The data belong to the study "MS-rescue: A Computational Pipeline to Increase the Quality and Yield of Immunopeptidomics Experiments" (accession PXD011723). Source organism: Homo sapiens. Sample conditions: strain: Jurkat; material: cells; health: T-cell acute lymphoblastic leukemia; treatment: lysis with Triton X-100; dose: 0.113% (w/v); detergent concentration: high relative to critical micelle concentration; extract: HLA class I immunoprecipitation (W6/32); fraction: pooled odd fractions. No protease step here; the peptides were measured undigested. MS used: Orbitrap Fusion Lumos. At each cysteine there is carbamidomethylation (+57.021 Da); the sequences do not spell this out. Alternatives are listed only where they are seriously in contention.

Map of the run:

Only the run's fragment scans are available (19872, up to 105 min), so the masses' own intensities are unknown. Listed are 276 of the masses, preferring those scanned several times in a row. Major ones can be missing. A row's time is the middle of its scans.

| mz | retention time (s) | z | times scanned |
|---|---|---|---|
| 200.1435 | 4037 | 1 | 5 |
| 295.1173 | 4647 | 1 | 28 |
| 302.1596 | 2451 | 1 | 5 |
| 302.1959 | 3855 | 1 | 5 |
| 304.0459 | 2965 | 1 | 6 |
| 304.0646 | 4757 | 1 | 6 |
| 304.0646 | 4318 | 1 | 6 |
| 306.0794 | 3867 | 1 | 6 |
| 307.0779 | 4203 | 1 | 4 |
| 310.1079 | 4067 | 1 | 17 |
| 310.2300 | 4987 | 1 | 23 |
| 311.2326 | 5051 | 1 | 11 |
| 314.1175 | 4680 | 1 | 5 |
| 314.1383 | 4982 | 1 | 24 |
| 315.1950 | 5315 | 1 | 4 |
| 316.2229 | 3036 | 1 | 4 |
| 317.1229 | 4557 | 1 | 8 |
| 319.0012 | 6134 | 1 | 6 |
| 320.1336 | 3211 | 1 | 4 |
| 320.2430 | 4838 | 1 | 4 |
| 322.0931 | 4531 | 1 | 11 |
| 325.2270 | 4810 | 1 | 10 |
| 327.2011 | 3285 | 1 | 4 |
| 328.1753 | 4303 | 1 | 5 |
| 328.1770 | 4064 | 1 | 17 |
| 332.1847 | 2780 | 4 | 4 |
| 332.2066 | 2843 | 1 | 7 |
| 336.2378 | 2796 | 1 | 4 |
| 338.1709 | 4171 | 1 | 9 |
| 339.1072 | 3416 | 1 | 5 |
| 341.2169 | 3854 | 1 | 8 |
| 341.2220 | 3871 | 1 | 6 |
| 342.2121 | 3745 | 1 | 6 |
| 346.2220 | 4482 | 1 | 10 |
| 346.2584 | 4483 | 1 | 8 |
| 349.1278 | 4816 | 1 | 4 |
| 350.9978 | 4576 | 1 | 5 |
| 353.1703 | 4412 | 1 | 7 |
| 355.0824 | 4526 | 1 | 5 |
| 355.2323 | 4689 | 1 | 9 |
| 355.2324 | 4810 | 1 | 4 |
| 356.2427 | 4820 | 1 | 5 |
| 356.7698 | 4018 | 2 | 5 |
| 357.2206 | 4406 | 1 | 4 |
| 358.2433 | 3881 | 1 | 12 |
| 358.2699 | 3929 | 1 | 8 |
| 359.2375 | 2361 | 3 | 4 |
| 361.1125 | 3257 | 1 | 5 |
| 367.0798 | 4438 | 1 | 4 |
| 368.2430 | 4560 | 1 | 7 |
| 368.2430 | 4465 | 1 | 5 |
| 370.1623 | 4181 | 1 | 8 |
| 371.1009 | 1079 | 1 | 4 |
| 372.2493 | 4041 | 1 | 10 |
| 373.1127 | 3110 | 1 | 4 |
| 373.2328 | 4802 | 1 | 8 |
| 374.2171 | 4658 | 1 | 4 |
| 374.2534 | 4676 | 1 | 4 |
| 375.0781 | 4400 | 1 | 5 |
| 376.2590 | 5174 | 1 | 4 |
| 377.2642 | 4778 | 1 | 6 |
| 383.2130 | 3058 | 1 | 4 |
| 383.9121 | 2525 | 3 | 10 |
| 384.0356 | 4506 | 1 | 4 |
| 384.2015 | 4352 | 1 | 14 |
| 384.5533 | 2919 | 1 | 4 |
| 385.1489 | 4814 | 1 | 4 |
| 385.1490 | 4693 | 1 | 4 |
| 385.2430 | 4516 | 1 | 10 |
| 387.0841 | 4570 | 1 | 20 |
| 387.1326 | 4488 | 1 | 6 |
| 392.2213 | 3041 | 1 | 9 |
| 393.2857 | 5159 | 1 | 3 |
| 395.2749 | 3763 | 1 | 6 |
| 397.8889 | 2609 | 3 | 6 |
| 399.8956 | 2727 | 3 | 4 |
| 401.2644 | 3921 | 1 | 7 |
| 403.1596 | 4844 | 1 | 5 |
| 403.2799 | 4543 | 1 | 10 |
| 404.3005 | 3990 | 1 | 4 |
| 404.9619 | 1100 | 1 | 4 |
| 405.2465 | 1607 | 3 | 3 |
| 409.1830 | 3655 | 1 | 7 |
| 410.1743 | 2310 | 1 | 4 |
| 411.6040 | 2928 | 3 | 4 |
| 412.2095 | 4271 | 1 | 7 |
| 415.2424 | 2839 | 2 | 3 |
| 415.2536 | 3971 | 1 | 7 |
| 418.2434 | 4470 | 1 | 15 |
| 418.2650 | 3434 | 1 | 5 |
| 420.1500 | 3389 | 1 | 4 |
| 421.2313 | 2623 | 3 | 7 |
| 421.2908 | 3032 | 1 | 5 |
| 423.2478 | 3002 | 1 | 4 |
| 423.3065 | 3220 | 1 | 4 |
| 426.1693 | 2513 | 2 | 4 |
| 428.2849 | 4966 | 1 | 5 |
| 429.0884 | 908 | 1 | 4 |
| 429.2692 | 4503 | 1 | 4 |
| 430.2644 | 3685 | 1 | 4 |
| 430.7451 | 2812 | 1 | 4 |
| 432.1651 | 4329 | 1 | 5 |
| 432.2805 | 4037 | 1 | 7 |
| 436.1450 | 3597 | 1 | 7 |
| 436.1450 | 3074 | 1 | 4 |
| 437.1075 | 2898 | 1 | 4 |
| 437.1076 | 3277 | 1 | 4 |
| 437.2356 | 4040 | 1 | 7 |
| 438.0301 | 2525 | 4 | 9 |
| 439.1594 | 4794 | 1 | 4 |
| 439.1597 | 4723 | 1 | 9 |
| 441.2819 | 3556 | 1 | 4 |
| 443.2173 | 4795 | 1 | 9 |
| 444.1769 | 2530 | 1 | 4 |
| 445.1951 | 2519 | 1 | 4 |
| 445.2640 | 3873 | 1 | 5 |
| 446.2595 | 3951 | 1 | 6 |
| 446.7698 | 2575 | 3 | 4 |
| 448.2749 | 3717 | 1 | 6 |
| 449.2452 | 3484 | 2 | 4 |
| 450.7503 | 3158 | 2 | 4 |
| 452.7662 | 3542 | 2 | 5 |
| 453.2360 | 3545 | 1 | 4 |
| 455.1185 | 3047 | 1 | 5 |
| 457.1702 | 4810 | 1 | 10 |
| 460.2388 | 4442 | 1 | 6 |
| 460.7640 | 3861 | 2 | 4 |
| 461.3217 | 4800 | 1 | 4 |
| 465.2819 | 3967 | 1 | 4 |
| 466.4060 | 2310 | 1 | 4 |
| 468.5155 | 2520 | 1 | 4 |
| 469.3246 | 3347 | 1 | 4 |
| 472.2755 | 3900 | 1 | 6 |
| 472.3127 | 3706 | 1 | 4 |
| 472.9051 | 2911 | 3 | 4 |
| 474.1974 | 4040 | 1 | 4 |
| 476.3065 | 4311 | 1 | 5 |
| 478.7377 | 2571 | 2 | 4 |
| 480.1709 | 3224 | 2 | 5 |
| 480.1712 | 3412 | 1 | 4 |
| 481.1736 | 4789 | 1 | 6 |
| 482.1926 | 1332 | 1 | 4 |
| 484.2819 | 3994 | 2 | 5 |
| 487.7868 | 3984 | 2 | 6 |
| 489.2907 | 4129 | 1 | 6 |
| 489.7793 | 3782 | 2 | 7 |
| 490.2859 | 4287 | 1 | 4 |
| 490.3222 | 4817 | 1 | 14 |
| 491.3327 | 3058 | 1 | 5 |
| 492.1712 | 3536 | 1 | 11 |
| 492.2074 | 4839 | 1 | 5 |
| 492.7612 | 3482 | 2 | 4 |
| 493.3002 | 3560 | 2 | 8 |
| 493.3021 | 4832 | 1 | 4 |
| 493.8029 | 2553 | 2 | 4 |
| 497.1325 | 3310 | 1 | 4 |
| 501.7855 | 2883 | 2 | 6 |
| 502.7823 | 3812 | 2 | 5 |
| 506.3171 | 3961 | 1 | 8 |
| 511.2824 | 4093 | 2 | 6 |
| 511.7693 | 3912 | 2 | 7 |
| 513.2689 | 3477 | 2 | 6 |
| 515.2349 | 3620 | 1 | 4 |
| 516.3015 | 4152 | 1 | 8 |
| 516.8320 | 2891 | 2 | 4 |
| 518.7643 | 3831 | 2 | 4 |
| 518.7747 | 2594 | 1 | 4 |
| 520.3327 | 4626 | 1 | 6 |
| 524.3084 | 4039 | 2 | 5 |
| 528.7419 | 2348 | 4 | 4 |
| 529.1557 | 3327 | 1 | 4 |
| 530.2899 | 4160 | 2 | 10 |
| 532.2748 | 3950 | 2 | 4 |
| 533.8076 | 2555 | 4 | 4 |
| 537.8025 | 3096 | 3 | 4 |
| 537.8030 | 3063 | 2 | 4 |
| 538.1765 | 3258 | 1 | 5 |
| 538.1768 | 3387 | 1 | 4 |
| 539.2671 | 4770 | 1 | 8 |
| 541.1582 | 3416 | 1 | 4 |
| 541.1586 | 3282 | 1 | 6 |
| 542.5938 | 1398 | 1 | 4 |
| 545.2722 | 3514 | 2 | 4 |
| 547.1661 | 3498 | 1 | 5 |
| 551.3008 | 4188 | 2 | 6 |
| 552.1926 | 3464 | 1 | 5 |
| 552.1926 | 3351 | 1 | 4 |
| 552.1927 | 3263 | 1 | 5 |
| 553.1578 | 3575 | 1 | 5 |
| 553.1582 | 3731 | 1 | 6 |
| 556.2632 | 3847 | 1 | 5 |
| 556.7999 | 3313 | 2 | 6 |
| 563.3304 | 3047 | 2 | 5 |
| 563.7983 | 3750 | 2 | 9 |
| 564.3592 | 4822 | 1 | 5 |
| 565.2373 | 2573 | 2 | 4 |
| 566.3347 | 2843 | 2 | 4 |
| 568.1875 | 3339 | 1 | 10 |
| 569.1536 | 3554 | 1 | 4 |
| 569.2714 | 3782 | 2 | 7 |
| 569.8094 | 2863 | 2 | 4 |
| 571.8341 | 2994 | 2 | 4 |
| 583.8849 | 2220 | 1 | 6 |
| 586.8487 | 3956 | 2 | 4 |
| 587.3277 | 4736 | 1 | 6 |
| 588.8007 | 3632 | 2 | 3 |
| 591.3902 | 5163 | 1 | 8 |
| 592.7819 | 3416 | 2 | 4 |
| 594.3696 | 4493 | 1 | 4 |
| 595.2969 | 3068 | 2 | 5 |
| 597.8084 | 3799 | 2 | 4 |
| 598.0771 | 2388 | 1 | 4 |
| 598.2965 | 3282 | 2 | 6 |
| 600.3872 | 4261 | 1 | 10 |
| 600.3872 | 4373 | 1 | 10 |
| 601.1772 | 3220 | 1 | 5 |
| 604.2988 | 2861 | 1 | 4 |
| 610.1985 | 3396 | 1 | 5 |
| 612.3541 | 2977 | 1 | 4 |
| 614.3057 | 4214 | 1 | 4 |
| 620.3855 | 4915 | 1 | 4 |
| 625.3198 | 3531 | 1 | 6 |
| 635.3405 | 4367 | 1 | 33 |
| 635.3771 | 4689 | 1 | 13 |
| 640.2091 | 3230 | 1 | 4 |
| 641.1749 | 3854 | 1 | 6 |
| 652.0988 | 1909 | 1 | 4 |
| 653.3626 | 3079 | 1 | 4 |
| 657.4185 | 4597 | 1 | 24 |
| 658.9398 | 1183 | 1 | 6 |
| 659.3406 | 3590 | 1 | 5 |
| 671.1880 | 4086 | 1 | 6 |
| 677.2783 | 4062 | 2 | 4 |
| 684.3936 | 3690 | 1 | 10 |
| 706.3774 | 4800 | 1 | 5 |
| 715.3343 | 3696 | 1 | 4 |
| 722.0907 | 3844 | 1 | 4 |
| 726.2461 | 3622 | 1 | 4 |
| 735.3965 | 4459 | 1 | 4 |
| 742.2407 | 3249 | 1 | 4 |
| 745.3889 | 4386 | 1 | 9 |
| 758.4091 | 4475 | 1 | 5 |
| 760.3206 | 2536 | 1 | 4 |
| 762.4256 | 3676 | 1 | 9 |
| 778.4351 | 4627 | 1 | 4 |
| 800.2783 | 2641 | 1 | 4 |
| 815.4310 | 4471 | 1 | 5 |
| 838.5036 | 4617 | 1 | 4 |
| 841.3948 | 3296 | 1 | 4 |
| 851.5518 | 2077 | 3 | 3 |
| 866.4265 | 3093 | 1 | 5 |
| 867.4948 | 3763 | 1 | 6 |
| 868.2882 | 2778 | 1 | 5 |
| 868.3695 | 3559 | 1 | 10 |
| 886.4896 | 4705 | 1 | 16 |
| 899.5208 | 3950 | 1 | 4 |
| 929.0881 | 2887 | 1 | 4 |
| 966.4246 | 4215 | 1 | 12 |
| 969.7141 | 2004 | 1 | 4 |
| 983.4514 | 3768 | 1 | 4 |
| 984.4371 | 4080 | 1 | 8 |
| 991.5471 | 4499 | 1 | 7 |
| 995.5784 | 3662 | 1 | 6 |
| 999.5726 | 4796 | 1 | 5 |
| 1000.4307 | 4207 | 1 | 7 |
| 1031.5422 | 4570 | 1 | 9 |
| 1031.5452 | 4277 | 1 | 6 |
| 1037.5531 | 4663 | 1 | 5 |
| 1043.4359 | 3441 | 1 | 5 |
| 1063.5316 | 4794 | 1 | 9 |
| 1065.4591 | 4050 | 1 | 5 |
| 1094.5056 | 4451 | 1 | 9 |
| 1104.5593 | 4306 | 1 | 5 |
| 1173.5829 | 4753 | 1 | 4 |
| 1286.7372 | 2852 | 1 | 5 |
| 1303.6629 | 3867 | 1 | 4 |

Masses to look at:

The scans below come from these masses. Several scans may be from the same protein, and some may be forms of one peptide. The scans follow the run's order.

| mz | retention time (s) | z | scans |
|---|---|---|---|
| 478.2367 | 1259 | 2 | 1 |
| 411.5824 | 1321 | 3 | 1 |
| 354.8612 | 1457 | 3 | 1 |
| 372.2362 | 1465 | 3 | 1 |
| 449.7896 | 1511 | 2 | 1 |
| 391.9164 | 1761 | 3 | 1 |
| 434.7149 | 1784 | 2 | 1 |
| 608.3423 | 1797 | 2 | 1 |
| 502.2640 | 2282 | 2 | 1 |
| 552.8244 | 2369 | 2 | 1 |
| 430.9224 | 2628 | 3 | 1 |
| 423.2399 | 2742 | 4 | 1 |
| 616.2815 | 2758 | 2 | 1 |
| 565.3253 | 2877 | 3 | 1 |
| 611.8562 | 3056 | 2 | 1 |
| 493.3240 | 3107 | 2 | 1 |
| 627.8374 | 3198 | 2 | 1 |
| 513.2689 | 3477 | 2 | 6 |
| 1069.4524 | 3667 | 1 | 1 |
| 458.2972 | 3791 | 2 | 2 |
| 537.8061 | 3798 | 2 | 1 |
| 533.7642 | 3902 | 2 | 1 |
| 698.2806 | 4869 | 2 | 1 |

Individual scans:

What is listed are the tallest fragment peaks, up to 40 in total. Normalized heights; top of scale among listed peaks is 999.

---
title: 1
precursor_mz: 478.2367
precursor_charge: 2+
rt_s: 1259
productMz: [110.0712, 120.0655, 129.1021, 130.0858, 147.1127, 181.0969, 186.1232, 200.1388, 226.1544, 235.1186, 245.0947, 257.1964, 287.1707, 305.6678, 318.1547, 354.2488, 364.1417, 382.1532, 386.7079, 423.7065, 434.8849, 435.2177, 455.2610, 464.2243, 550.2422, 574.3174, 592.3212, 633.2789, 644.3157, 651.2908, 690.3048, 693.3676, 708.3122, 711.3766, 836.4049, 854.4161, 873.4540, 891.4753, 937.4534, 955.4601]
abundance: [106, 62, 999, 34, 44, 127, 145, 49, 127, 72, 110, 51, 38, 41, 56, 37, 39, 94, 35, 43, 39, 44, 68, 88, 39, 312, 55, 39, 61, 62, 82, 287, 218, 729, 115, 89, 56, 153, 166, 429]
Match: M(+15.99)PHPATGKT
How sure: 0.99
From: Treacle protein (TCOF1, Q13428)
Peak labels: imm(H) 110.0712; y1 120.0655; b2-CH4SO 181.0969; internal-GK 186.1232; internal-PH 235.1186; b2 245.0947; y3-H2O 287.1707; b3-CH4SO 318.1547; b3-H2O 364.1417; b3 382.1532; internal-PATGK 455.2610; b5 550.2422; y6 574.3174; b6-H2O 633.2789; b7-CH4SO 644.3157; b6 651.2908; b7-H2O 690.3048; y7-H2O 693.3676; b7 708.3122; y7 711.3766; b8 836.4049; precursor 955.4601

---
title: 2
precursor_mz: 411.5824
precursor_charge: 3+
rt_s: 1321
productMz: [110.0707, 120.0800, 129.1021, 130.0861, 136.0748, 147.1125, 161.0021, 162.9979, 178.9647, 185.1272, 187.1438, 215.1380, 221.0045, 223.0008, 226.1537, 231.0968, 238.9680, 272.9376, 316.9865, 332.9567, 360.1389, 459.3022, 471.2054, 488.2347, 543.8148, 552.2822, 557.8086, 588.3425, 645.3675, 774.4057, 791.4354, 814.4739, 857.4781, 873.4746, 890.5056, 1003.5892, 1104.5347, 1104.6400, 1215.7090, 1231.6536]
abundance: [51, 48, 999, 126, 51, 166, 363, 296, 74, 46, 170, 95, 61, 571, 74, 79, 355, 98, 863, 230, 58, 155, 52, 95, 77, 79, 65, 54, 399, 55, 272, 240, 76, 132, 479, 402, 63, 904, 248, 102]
Match: KTLVTRTQGTK
How sure: 0.99
From: Small ribosomal subunit protein eS1 (RPS3A, P61247)
Peak labels: y1-H2O 129.1021; y1-NH3 130.0861; y1 147.1125; b10(2+) 543.8148; y7-NH3 774.4057; y7 791.4354; y8-NH3 873.4746; y8 890.5056; y9 1003.5892; y10 1104.6400

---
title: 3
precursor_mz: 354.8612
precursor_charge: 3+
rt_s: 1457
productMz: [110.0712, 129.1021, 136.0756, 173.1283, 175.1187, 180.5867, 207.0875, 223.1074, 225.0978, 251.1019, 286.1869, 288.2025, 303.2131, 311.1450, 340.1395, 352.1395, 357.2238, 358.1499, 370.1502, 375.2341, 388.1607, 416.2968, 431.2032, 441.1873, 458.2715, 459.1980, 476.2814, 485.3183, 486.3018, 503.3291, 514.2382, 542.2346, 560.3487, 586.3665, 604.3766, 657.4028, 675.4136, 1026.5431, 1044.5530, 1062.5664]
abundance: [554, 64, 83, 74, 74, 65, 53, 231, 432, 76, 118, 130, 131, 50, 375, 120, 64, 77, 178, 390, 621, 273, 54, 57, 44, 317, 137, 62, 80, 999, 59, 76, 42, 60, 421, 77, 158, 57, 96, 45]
Match: HSYATSIRK
How sure: 0.99
From: Isocitrate dehydrogenase [NAD] subunit gamma, mitochondrial (IDH3G, P51553)
Peak labels: imm(H) 110.0712; y1-H2O 129.1021; imm(Y) 136.0756; b2-H2O 207.0875; internal-SY-CO 223.1074; b2 225.0978; internal-SY 251.1019; y2-NH3 286.1869; y2 303.2131; internal-SIR 357.2238; b3-H2O 370.1502; b3 388.1607; y3 416.2968; a4 431.2032; b4-H2O 441.1873; internal-TSIR 458.2715; b4 459.1980; y4-H2O 485.3183; y4-NH3 486.3018; y4 503.3291; b5-H2O 542.2346; y5-H2O 586.3665; y5 604.3766; y6-H2O 657.4028; y6 675.4136; precursor 1062.5664

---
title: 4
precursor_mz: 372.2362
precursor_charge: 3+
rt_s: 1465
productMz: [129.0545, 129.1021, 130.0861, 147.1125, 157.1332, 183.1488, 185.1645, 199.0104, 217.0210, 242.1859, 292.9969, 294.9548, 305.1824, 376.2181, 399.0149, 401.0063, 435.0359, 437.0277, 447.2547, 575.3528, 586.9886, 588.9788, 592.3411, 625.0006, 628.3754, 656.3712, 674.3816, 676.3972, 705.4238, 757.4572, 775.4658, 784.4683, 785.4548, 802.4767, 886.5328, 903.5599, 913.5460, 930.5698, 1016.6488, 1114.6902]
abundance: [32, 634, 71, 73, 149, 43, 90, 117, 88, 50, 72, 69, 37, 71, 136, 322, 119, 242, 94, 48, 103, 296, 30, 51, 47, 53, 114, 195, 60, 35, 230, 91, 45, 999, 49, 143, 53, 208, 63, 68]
Match: ALKPIRTTSK
How sure: 0.99
From: ATP-binding cassette sub-family C member 5 (ABCC5, O15440)
Peak labels: y1-H2O 129.1021; y1-NH3 130.0861; y1 147.1125; a2 157.1332; y5 592.3411; internal-PIRTTS 656.3712; y6 705.4238; y7-H2O 784.4683; y7-NH3 785.4548; y7 802.4767; y8-NH3 913.5460; y8 930.5698; precursor 1114.6902

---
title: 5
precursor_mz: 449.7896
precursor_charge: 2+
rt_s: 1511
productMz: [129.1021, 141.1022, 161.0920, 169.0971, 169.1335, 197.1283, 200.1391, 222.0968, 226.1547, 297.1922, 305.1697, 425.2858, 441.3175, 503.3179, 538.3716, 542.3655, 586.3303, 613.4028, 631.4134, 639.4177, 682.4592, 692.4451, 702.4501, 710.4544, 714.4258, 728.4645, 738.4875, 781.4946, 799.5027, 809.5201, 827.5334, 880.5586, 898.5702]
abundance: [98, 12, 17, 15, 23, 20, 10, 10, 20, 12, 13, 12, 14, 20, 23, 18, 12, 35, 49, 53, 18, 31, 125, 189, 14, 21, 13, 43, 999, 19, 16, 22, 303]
Match: VPAKKITAA
How sure: 0.99
From: Large ribosomal subunit protein eL14 (RPL14, P50914)
Peak labels: internal-PA-CO 141.1022; y2 161.0920; internal-PA 169.0971; a2 169.1335; b2 197.1283; internal-AK 200.1391; internal-PAK 297.1922; internal-PAKK 425.2858; internal-AKKI 441.3175; y5 503.3179; internal-PAKKI 538.3716; y6-H2O 613.4028; y6 631.4134; internal-PAKKIT 639.4177; y7 702.4501; b7 738.4875; y8-H2O 781.4946; y8 799.5027; b8 809.5201; precursor 898.5702

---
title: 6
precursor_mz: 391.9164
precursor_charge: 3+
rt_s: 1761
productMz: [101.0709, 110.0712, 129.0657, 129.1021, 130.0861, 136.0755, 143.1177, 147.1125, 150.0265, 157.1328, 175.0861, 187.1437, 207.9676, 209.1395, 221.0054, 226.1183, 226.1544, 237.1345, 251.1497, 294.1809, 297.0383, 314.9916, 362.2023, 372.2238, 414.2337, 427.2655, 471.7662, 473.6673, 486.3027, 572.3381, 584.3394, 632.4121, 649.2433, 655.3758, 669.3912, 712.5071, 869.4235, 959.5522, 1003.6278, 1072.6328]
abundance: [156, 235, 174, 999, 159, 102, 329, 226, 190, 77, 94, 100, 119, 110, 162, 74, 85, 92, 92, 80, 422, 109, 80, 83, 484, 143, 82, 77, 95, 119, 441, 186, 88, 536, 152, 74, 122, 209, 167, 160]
Match: GLKDKPLKFK
How sure: 0.99
From: Methyl-CpG-binding protein 2 (MECP2, P51608)
Peak labels: y1-H2O 129.1021; y1-NH3 130.0861; a2 143.1177; y1 147.1125; y2 294.1809; internal-KDK 372.2238; b4 414.2337; internal-PLKF 486.3027; y5 632.4121; y8 1003.6278

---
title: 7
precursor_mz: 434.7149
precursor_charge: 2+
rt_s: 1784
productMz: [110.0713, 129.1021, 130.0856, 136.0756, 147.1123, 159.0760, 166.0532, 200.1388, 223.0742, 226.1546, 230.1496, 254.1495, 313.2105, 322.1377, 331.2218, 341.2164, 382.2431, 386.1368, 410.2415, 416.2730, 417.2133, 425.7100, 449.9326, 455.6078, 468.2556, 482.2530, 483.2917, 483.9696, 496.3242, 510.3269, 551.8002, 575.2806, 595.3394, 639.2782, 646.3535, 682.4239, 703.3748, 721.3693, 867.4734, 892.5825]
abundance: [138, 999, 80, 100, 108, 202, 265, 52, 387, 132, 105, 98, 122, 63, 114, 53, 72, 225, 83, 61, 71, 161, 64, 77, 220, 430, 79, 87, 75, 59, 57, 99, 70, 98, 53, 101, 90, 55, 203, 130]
Match: TKGPVYGM(+15.99)
How sure: 0.98
From: E3 SUMO-protein ligase RanBP2 (RANBP2, P49792)
Peak labels: imm(Y) 136.0756; y2-CH4SO 159.0760; y1 166.0532; y2 223.0742; b2 230.1496; internal-GPV 254.1495; y3-CH4SO 322.1377; internal-KGPV 382.2431; y3 386.1368; internal-GPVY 417.2133; precursor-H2O(2+) 425.7100; b5 483.2917; y6-CH4SO 575.2806; y6 639.2782; b6 646.3535; b7 703.3748

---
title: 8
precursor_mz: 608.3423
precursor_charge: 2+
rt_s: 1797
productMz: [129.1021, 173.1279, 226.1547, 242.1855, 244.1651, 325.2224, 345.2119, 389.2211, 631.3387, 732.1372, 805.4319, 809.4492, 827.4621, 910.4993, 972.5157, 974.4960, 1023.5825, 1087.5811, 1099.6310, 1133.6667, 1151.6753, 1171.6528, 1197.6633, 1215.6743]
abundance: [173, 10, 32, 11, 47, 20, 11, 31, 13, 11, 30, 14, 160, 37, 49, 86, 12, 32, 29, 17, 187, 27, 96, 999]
Match: KLM(+15.99)PVSAQTPK
How sure: 0.99
From: M-phase phosphoprotein 8 (MPHOSPH8, Q99549)
Peak labels: y1-H2O 129.1021; y2-H2O 226.1547; b2 242.1855; y2 244.1651; b3-CH4SO 325.2224; y3 345.2119; b3 389.2211; y6 631.3387; y8-H2O 809.4492; y8 827.4621; y9-CH4SO 910.4993; b9 972.5157; y9 974.4960; y10-CH4SO 1023.5825; y10 1087.5811; precursor 1215.6743

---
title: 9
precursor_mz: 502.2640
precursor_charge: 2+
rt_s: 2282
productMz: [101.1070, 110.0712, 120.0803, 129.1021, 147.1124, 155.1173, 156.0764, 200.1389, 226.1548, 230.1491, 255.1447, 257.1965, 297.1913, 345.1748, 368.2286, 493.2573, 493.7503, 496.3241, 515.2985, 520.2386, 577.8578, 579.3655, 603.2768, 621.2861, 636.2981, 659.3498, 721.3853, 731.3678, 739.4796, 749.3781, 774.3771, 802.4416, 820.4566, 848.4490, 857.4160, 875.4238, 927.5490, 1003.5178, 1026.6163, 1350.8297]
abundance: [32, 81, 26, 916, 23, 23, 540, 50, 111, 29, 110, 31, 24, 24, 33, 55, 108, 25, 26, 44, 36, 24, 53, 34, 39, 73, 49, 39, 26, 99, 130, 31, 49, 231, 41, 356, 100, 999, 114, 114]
Match: KTDGSFLVH
How sure: 0.99
From: Elongator complex protein 6 (ELP6, Q0PNE2)
Peak labels: a1 101.1070; imm(H) 110.0712; imm(F) 120.0803; y1 156.0764; b2 230.1491; y2 255.1447; b3 345.1748; y3 368.2286; precursor-H2O(2+) 493.2573; precursor-NH3(2+) 493.7503; y4 515.2985; b6 636.2981; y6 659.3498; a7 721.3853; b7-H2O 731.3678; b7 749.3781; y7 774.3771; a8 820.4566; b8 848.4490; y8-H2O 857.4160; y8 875.4238; precursor 1003.5178

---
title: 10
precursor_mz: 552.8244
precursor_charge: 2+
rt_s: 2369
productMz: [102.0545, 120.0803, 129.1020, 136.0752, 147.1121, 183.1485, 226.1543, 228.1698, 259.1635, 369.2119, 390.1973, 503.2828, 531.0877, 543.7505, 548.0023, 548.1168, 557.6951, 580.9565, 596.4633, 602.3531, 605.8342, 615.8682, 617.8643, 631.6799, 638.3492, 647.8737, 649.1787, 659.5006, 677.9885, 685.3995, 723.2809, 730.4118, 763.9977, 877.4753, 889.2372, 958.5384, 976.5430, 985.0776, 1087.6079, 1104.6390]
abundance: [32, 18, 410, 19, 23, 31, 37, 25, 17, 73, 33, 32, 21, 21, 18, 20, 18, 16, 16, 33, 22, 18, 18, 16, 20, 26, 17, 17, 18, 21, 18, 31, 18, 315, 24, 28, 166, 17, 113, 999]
Match: KVFQVLNEK
How sure: 0.99
From: Dual specificity protein kinase TTK (TTK, P33981)
Peak labels: imm(E) 102.0545; imm(F) 120.0803; y1-H2O 129.1020; y1 147.1121; b2 228.1698; y3 390.1973; y4 503.2828; y5 602.3531; y6 730.4118; y7 877.4753; b8 958.5384; y8 976.5430; precursor 1104.6390

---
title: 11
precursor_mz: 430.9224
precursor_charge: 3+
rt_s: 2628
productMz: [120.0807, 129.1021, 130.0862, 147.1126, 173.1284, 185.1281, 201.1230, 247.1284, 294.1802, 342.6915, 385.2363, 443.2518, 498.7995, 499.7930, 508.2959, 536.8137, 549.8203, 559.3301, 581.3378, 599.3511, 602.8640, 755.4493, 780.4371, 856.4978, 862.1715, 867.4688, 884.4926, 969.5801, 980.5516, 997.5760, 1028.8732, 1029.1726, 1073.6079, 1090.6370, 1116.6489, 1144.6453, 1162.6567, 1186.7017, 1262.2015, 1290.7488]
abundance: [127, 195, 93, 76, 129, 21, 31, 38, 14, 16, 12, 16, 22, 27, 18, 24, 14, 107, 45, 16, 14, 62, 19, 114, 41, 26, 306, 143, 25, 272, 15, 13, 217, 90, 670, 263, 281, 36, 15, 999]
Match: SLLRERELFK
How sure: 0.99
From: Transcription initiation factor IIE subunit beta (GTF2E2, P29084)
Peak labels: imm(F) 120.0807; y1-H2O 129.1021; y1-NH3 130.0862; y1 147.1126; a2 173.1284; b2 201.1230; y2 294.1802; y8-H2O(2+) 536.8137; b5-H2O 581.3378; b5 599.3511; b6 755.4493; a7 856.4978; b7-NH3 867.4688; b7 884.4926; a8 969.5801; b8-NH3 980.5516; b8 997.5760; y8-NH3 1073.6079; y8 1090.6370; a9 1116.6489; b9 1144.6453; y9-NH3 1186.7017; precursor 1290.7488

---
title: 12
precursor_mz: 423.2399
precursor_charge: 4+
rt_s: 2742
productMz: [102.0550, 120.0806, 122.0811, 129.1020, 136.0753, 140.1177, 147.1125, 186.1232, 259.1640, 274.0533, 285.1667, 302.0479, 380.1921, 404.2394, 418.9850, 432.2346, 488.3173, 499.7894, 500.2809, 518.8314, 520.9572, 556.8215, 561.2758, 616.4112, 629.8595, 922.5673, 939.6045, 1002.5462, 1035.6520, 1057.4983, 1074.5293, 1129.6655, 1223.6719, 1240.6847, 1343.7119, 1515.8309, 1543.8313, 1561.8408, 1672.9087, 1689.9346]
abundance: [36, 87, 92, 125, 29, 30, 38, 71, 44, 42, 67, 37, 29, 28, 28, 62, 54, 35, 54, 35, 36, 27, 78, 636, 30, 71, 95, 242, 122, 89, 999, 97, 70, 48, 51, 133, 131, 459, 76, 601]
Match: RQFEIERDLRLSK
How sure: 0.95
From: Craniofacial development protein 1 (CFDP1, Q9UEE9)
Peak labels: imm(E) 102.0550; imm(F) 120.0806; y1-H2O 129.1020; y1 147.1125; b2 285.1667; a3 404.2394; precursor-NH3(4+) 418.9850; b3 432.2346; y8-H2O(2+) 499.7894; y8-NH3(2+) 500.2809; y9-NH3(2+) 556.8215; b4 561.2758; y5 616.4112; y10(2+) 629.8595; b8-NH3 1057.4983; b8 1074.5293; y9 1129.6655; b10 1343.7119; y12-H2O 1515.8309; b12 1543.8313; precursor 1689.9346

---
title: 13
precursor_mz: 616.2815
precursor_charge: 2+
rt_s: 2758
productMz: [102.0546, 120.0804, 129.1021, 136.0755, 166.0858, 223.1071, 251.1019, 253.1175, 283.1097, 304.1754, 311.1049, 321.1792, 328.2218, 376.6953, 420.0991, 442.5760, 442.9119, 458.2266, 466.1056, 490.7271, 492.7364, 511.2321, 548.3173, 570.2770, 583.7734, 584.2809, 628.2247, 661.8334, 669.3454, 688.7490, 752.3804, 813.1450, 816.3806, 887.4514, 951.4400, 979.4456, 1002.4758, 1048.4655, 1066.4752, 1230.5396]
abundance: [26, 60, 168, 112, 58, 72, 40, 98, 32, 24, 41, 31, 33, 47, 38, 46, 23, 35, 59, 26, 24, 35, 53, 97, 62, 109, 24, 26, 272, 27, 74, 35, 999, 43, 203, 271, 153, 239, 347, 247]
Match: FRHEVM(+15.99)YSF
How sure: 0.99
From: Ubiquitin carboxyl-terminal hydrolase 20 (USP20, Q9Y2K6)
Peak labels: imm(E) 102.0546; imm(F) 120.0804; imm(Y) 136.0755; y1 166.0858; internal-YS-CO 223.1071; internal-YS 251.1019; y2 253.1175; internal-M(+15.99)Y-CO 283.1097; b2 304.1754; internal-M(+15.99)Y 311.1049; b4 570.2770; precursor-CH4SO(2+) 584.2809; b5 669.3454; b6-CH4SO 752.3804; b6 816.3806; b7 979.4456; b8-CH4SO 1002.4758; b8-H2O 1048.4655; b8 1066.4752

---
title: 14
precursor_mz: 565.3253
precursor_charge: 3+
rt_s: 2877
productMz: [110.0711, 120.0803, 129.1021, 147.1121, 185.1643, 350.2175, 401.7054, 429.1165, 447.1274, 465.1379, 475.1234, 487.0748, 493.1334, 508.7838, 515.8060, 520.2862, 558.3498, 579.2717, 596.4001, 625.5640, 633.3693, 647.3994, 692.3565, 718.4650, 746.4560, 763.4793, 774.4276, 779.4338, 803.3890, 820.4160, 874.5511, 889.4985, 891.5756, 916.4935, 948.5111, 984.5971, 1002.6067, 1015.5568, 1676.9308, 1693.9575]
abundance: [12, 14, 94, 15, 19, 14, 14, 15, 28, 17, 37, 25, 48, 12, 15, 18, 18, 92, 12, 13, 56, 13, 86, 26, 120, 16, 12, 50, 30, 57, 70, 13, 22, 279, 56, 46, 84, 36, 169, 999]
Match: RIYSILKQIGSGGSSK
How sure: 0.90
From: Dual specificity protein kinase TTK (TTK, P33981)
Peak labels: y1-H2O 129.1021; y1 147.1121; y9-H2O(2+) 401.7054; b4 520.2862; b9(2+) 558.3498; y7 579.2717; b5 633.3693; y8 692.3565; b6 746.4560; b15(2+) 774.4276; y9-NH3 803.3890; y9 820.4160; b7 874.5511; y10 948.5111; b8-H2O 984.5971; b8 1002.6067; precursor 1693.9575

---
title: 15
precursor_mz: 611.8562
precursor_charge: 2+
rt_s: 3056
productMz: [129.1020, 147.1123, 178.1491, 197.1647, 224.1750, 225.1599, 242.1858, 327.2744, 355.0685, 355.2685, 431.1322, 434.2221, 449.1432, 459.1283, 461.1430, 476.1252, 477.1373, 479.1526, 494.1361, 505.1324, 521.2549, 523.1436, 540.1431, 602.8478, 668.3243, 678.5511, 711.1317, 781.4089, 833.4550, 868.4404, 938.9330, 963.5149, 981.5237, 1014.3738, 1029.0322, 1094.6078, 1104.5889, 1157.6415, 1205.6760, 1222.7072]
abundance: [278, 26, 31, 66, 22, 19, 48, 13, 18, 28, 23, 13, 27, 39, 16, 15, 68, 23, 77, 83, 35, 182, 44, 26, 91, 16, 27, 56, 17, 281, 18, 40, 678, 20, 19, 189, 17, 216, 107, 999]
Match: KIISIFSGTEK
How sure: 0.99
From: Serine/threonine-protein kinase PAK 2 (PAK2, Q13177)
Peak labels: y1-H2O 129.1020; y1 147.1123; b2-H2O 224.1750; b2-NH3 225.1599; b2 242.1858; a3 327.2744; b3 355.2685; y4 434.2221; y5 521.2549; precursor-H2O(2+) 602.8478; y6 668.3243; y7 781.4089; y8 868.4404; y9-H2O 963.5149; y9 981.5237; y10 1094.6078; precursor 1222.7072

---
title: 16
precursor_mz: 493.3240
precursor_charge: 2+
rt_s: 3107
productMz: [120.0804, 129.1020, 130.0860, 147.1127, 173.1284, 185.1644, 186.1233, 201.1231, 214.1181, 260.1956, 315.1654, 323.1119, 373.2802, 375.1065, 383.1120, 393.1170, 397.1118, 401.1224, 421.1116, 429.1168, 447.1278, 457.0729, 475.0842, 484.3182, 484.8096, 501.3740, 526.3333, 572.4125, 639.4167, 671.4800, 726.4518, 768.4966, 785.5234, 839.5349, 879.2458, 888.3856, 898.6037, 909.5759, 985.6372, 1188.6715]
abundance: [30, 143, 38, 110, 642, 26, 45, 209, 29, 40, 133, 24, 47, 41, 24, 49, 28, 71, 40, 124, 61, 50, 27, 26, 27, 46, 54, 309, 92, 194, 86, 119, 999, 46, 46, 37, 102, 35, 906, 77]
Match: SLNVAKLLK
How sure: 0.99
From: Exocyst complex component 3 (EXOC3, O60645)
Peak labels: y1-H2O 129.1020; y1-NH3 130.0860; y1 147.1127; a2 173.1284; internal-NV-CO 186.1233; b2 201.1231; internal-NV 214.1181; y2 260.1956; b3 315.1654; y3 373.2802; precursor-H2O(2+) 484.3182; precursor-NH3(2+) 484.8096; y4 501.3740; y5 572.4125; y6 671.4800; b7 726.4518; y7-NH3 768.4966; y7 785.5234; b8 839.5349; y8 898.6037; precursor 985.6372

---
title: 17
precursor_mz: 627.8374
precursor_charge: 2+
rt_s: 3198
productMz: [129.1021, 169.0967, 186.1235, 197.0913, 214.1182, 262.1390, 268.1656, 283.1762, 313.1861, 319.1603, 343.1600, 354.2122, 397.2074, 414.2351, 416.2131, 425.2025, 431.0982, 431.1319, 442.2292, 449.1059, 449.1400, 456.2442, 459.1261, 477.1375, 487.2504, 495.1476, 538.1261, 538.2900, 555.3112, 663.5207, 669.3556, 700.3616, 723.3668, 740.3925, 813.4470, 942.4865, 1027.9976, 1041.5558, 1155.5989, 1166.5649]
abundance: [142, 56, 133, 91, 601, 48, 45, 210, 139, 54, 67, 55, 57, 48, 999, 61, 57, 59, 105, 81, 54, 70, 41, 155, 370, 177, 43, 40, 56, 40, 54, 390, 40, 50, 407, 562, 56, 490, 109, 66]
Match: VNVEINVAPGKD
How sure: 0.99
From: Keratin, type I cytoskeletal 9 (KRT9, P35527) (or a close relative), a common contaminant
Peak labels: internal-AP 169.0967; a2 186.1235; b2-NH3 197.0913; b2 214.1182; y2 262.1390; internal-VAP 268.1656; internal-PGK 283.1762; b3 313.1861; y3 319.1603; internal-NVE 343.1600; internal-APGK 354.2122; a4 414.2351; y4 416.2131; b4-NH3 425.2025; b4 442.2292; internal-NVEI 456.2442; y5 487.2504; b5-NH3 538.2900; b5 555.3112; b6 669.3556; y7 700.3616; y8 813.4470; y9 942.4865; y10 1041.5558; y11 1155.5989

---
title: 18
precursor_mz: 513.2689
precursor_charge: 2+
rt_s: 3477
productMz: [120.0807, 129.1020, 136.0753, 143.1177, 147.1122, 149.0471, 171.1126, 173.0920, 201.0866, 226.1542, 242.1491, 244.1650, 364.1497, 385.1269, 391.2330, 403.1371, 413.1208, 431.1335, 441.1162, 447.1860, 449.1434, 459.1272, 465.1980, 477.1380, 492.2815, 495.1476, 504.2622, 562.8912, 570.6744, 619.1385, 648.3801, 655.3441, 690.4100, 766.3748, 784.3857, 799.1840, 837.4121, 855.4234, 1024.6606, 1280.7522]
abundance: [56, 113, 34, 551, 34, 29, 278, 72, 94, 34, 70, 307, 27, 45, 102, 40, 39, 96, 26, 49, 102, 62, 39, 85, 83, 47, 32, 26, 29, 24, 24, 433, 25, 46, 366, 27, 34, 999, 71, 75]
Match: GLAEYTFPK
How sure: 0.99
From: Unconventional myosin-VIIb (MYO7B, Q6PIF6)
Peak labels: imm(F) 120.0807; y1-H2O 129.1020; imm(Y) 136.0753; a2 143.1177; y1 147.1122; b2 171.1126; internal-AE-CO 173.0920; internal-AE 201.0866; y2-H2O 226.1542; b3 242.1491; y2 244.1650; internal-AEY 364.1497; y3 391.2330; internal-AEYT 465.1980; y4 492.2815; precursor-H2O(2+) 504.2622; y5 655.3441; y6-H2O 766.3748; y6 784.3857; y7-H2O 837.4121; y7 855.4234

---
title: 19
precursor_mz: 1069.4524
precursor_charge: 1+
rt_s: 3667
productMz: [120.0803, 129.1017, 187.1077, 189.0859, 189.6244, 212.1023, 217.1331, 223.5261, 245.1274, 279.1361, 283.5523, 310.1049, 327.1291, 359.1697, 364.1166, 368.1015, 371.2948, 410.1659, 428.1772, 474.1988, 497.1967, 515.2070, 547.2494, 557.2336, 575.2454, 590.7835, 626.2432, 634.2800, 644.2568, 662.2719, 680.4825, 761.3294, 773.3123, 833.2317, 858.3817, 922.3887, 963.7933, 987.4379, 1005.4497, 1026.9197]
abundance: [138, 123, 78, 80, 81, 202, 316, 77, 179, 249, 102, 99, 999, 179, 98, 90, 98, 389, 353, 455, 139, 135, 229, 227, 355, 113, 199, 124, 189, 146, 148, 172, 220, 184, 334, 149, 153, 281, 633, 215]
Match: FPNDTSEM(+15.99)L
How sure: 0.99
From: Unconventional myosin-VIIb (MYO7B, Q6PIF6)
Peak labels: imm(F) 120.0803; a2 217.1331; b2 245.1274; y2 279.1361; internal-PND 327.1291; b3 359.1697; internal-SEM(+15.99) 364.1166; internal-PNDT 428.1772; b4 474.1988; internal-PNDTS 515.2070; a5 547.2494; b5-H2O 557.2336; b5 575.2454; a6 634.2800; b6-H2O 644.2568; b6 662.2719; y7-CH4SO 761.3294; b7-H2O 773.3123; y8-CH4SO 858.3817; y8 922.3887; precursor-CH4SO 1005.4497

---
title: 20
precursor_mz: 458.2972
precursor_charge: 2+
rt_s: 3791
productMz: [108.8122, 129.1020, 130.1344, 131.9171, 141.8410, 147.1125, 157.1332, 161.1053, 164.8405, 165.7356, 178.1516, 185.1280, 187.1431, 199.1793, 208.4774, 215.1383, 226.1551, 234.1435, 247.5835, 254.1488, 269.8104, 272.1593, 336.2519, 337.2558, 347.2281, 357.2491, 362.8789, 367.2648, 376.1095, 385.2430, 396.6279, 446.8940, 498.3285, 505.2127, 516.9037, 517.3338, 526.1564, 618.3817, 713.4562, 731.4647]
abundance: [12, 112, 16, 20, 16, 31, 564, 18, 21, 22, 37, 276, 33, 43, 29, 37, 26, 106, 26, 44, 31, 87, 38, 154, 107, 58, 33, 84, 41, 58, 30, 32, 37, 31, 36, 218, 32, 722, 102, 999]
Match: ALLTGIISK
How sure: 0.99
From: Nuclear pore complex protein Nup205 (NUP205, Q92621)
Peak labels: y1-H2O 129.1020; y1 147.1125; a2 157.1332; b2 185.1280; internal-LT-CO 187.1431; internal-LT 215.1383; y2 234.1435; internal-LTG-H2O 254.1488; internal-LTG 272.1593; y3 347.2281; internal-LLTG 385.2430; y5 517.3338; y6 618.3817; y7-H2O 713.4562; y7 731.4647

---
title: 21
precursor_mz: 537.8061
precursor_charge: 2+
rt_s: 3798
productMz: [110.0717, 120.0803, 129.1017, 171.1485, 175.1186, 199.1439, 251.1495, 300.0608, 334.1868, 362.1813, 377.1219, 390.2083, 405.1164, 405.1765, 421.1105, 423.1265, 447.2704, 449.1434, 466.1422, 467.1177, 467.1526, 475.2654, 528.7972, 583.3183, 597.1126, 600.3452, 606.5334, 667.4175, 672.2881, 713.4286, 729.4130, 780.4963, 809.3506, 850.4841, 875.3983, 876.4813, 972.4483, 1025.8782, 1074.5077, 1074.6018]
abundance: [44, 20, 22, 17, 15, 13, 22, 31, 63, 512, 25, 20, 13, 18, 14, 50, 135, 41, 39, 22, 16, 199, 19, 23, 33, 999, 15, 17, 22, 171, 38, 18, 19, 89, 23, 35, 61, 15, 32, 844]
Match: (-17.03)-QLHLPLSQR
How sure: 0.99
From: Probable ATP-dependent RNA helicase DDX60-like (DDX60L, Q5H9U9)
Peak labels: imm(H) 110.0717; y1 175.1186; internal-LH 251.1495; a3 334.1868; b3 362.1813; y3 390.2083; a4 447.2704; b4 475.2654; precursor-H2O(2+) 528.7972; y5-NH3 583.3183; y5 600.3452; y6 713.4286; y7 850.4841; precursor 1074.6018

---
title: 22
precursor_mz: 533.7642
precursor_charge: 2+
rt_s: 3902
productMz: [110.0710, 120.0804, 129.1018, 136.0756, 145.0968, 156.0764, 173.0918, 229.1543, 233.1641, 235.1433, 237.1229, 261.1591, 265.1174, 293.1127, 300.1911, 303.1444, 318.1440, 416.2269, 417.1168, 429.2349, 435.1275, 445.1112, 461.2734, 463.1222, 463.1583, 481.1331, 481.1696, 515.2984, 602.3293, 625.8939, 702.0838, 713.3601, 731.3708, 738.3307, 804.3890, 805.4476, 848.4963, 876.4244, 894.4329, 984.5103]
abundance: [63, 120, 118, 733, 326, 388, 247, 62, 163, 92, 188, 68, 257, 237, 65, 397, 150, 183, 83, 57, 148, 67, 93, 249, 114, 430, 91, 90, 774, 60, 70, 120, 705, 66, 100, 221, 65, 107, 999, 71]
Match: ATYESVLFH
How sure: 0.99
From: 5-taurinomethyluridine-[tRNA] synthase subunit MTO1, mitochondrial (MTO1, Q9Y2Z2)
Peak labels: imm(H) 110.0710; imm(F) 120.0804; imm(Y) 136.0756; a2 145.0968; y1 156.0764; b2 173.0918; internal-LF-CO 233.1641; internal-TY-CO 237.1229; internal-LF 261.1591; internal-TY 265.1174; internal-YE 293.1127; internal-SVL 300.1911; y2 303.1444; b3-H2O 318.1440; y3 416.2269; internal-ESVL 429.2349; y4 515.2984; y5 602.3293; y6-H2O 713.3601; y6 731.3708; y7-H2O 876.4244; y7 894.4329

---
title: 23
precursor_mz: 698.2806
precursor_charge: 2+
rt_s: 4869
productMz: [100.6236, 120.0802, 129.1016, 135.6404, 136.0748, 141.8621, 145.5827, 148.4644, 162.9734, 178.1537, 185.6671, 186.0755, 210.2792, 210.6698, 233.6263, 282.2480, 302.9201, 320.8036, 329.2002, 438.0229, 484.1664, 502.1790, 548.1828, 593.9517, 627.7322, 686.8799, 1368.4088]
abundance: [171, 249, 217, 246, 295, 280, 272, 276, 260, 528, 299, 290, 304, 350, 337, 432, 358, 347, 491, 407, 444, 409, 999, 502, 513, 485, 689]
Match: not identified

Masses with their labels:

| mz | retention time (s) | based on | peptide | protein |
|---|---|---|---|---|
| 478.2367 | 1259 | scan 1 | M(+15.99)PHPATGKT | TCOF1 |
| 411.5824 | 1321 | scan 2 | KTLVTRTQGTK | RPS3A |
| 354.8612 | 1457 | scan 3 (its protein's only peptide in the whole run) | HSYATSIRK | IDH3G (rests on one peptide) |
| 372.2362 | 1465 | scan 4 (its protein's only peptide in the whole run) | ALKPIRTTSK | ABCC5 (rests on one peptide) |
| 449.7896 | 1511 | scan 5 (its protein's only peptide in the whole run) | VPAKKITAA | RPL14 (rests on one peptide) |
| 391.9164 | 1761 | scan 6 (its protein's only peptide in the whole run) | GLKDKPLKFK | MECP2 (rests on one peptide) |
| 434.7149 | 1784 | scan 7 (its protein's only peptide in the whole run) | TKGPVYGM(+15.99) | RANBP2 (rests on one peptide) |
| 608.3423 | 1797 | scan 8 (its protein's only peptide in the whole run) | KLM(+15.99)PVSAQTPK | MPHOSPH8 (rests on one peptide) |
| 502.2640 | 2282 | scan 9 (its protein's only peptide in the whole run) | KTDGSFLVH | ELP6 (rests on one peptide) |
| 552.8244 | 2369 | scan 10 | KVFQVLNEK | TTK |
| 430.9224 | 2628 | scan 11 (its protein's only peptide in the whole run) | SLLRERELFK | GTF2E2 (rests on one peptide) |
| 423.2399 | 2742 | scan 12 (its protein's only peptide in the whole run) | RQFEIERDLRLSK | CFDP1 (rests on one peptide) |
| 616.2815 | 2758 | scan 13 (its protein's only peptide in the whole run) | FRHEVM(+15.99)YSF | USP20 (rests on one peptide) |
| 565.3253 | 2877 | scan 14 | RIYSILKQIGSGGSSK | TTK |
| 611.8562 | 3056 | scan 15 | KIISIFSGTEK | PAK2 |
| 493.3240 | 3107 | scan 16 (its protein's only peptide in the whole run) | SLNVAKLLK | EXOC3 (rests on one peptide) |
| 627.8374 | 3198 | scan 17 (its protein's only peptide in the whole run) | VNVEINVAPGKD | KRT9 (or a close relative), a contaminant (rests on one peptide) |
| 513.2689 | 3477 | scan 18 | GLAEYTFPK | MYO7B |
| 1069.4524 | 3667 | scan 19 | FPNDTSEM(+15.99)L | MYO7B |
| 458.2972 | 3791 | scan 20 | ALLTGIISK | NUP205 |
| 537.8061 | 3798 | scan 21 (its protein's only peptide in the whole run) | (-17.03)-QLHLPLSQR | DDX60L (rests on one peptide) |
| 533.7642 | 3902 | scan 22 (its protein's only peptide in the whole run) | ATYESVLFH | MTO1 (rests on one peptide) |
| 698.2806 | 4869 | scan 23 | not assigned | - |

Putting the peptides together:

- Scans 10 and 14: 2 peptides of Dual specificity protein kinase TTK (TTK, P33981). These scans cover residues 523-546 of its 857 residues.
- Scans 18 and 19: 2 peptides of Unconventional myosin-VIIb (MYO7B, Q6PIF6). These scans cover residues 967-975 and 1805-1813 of its 2116 residues.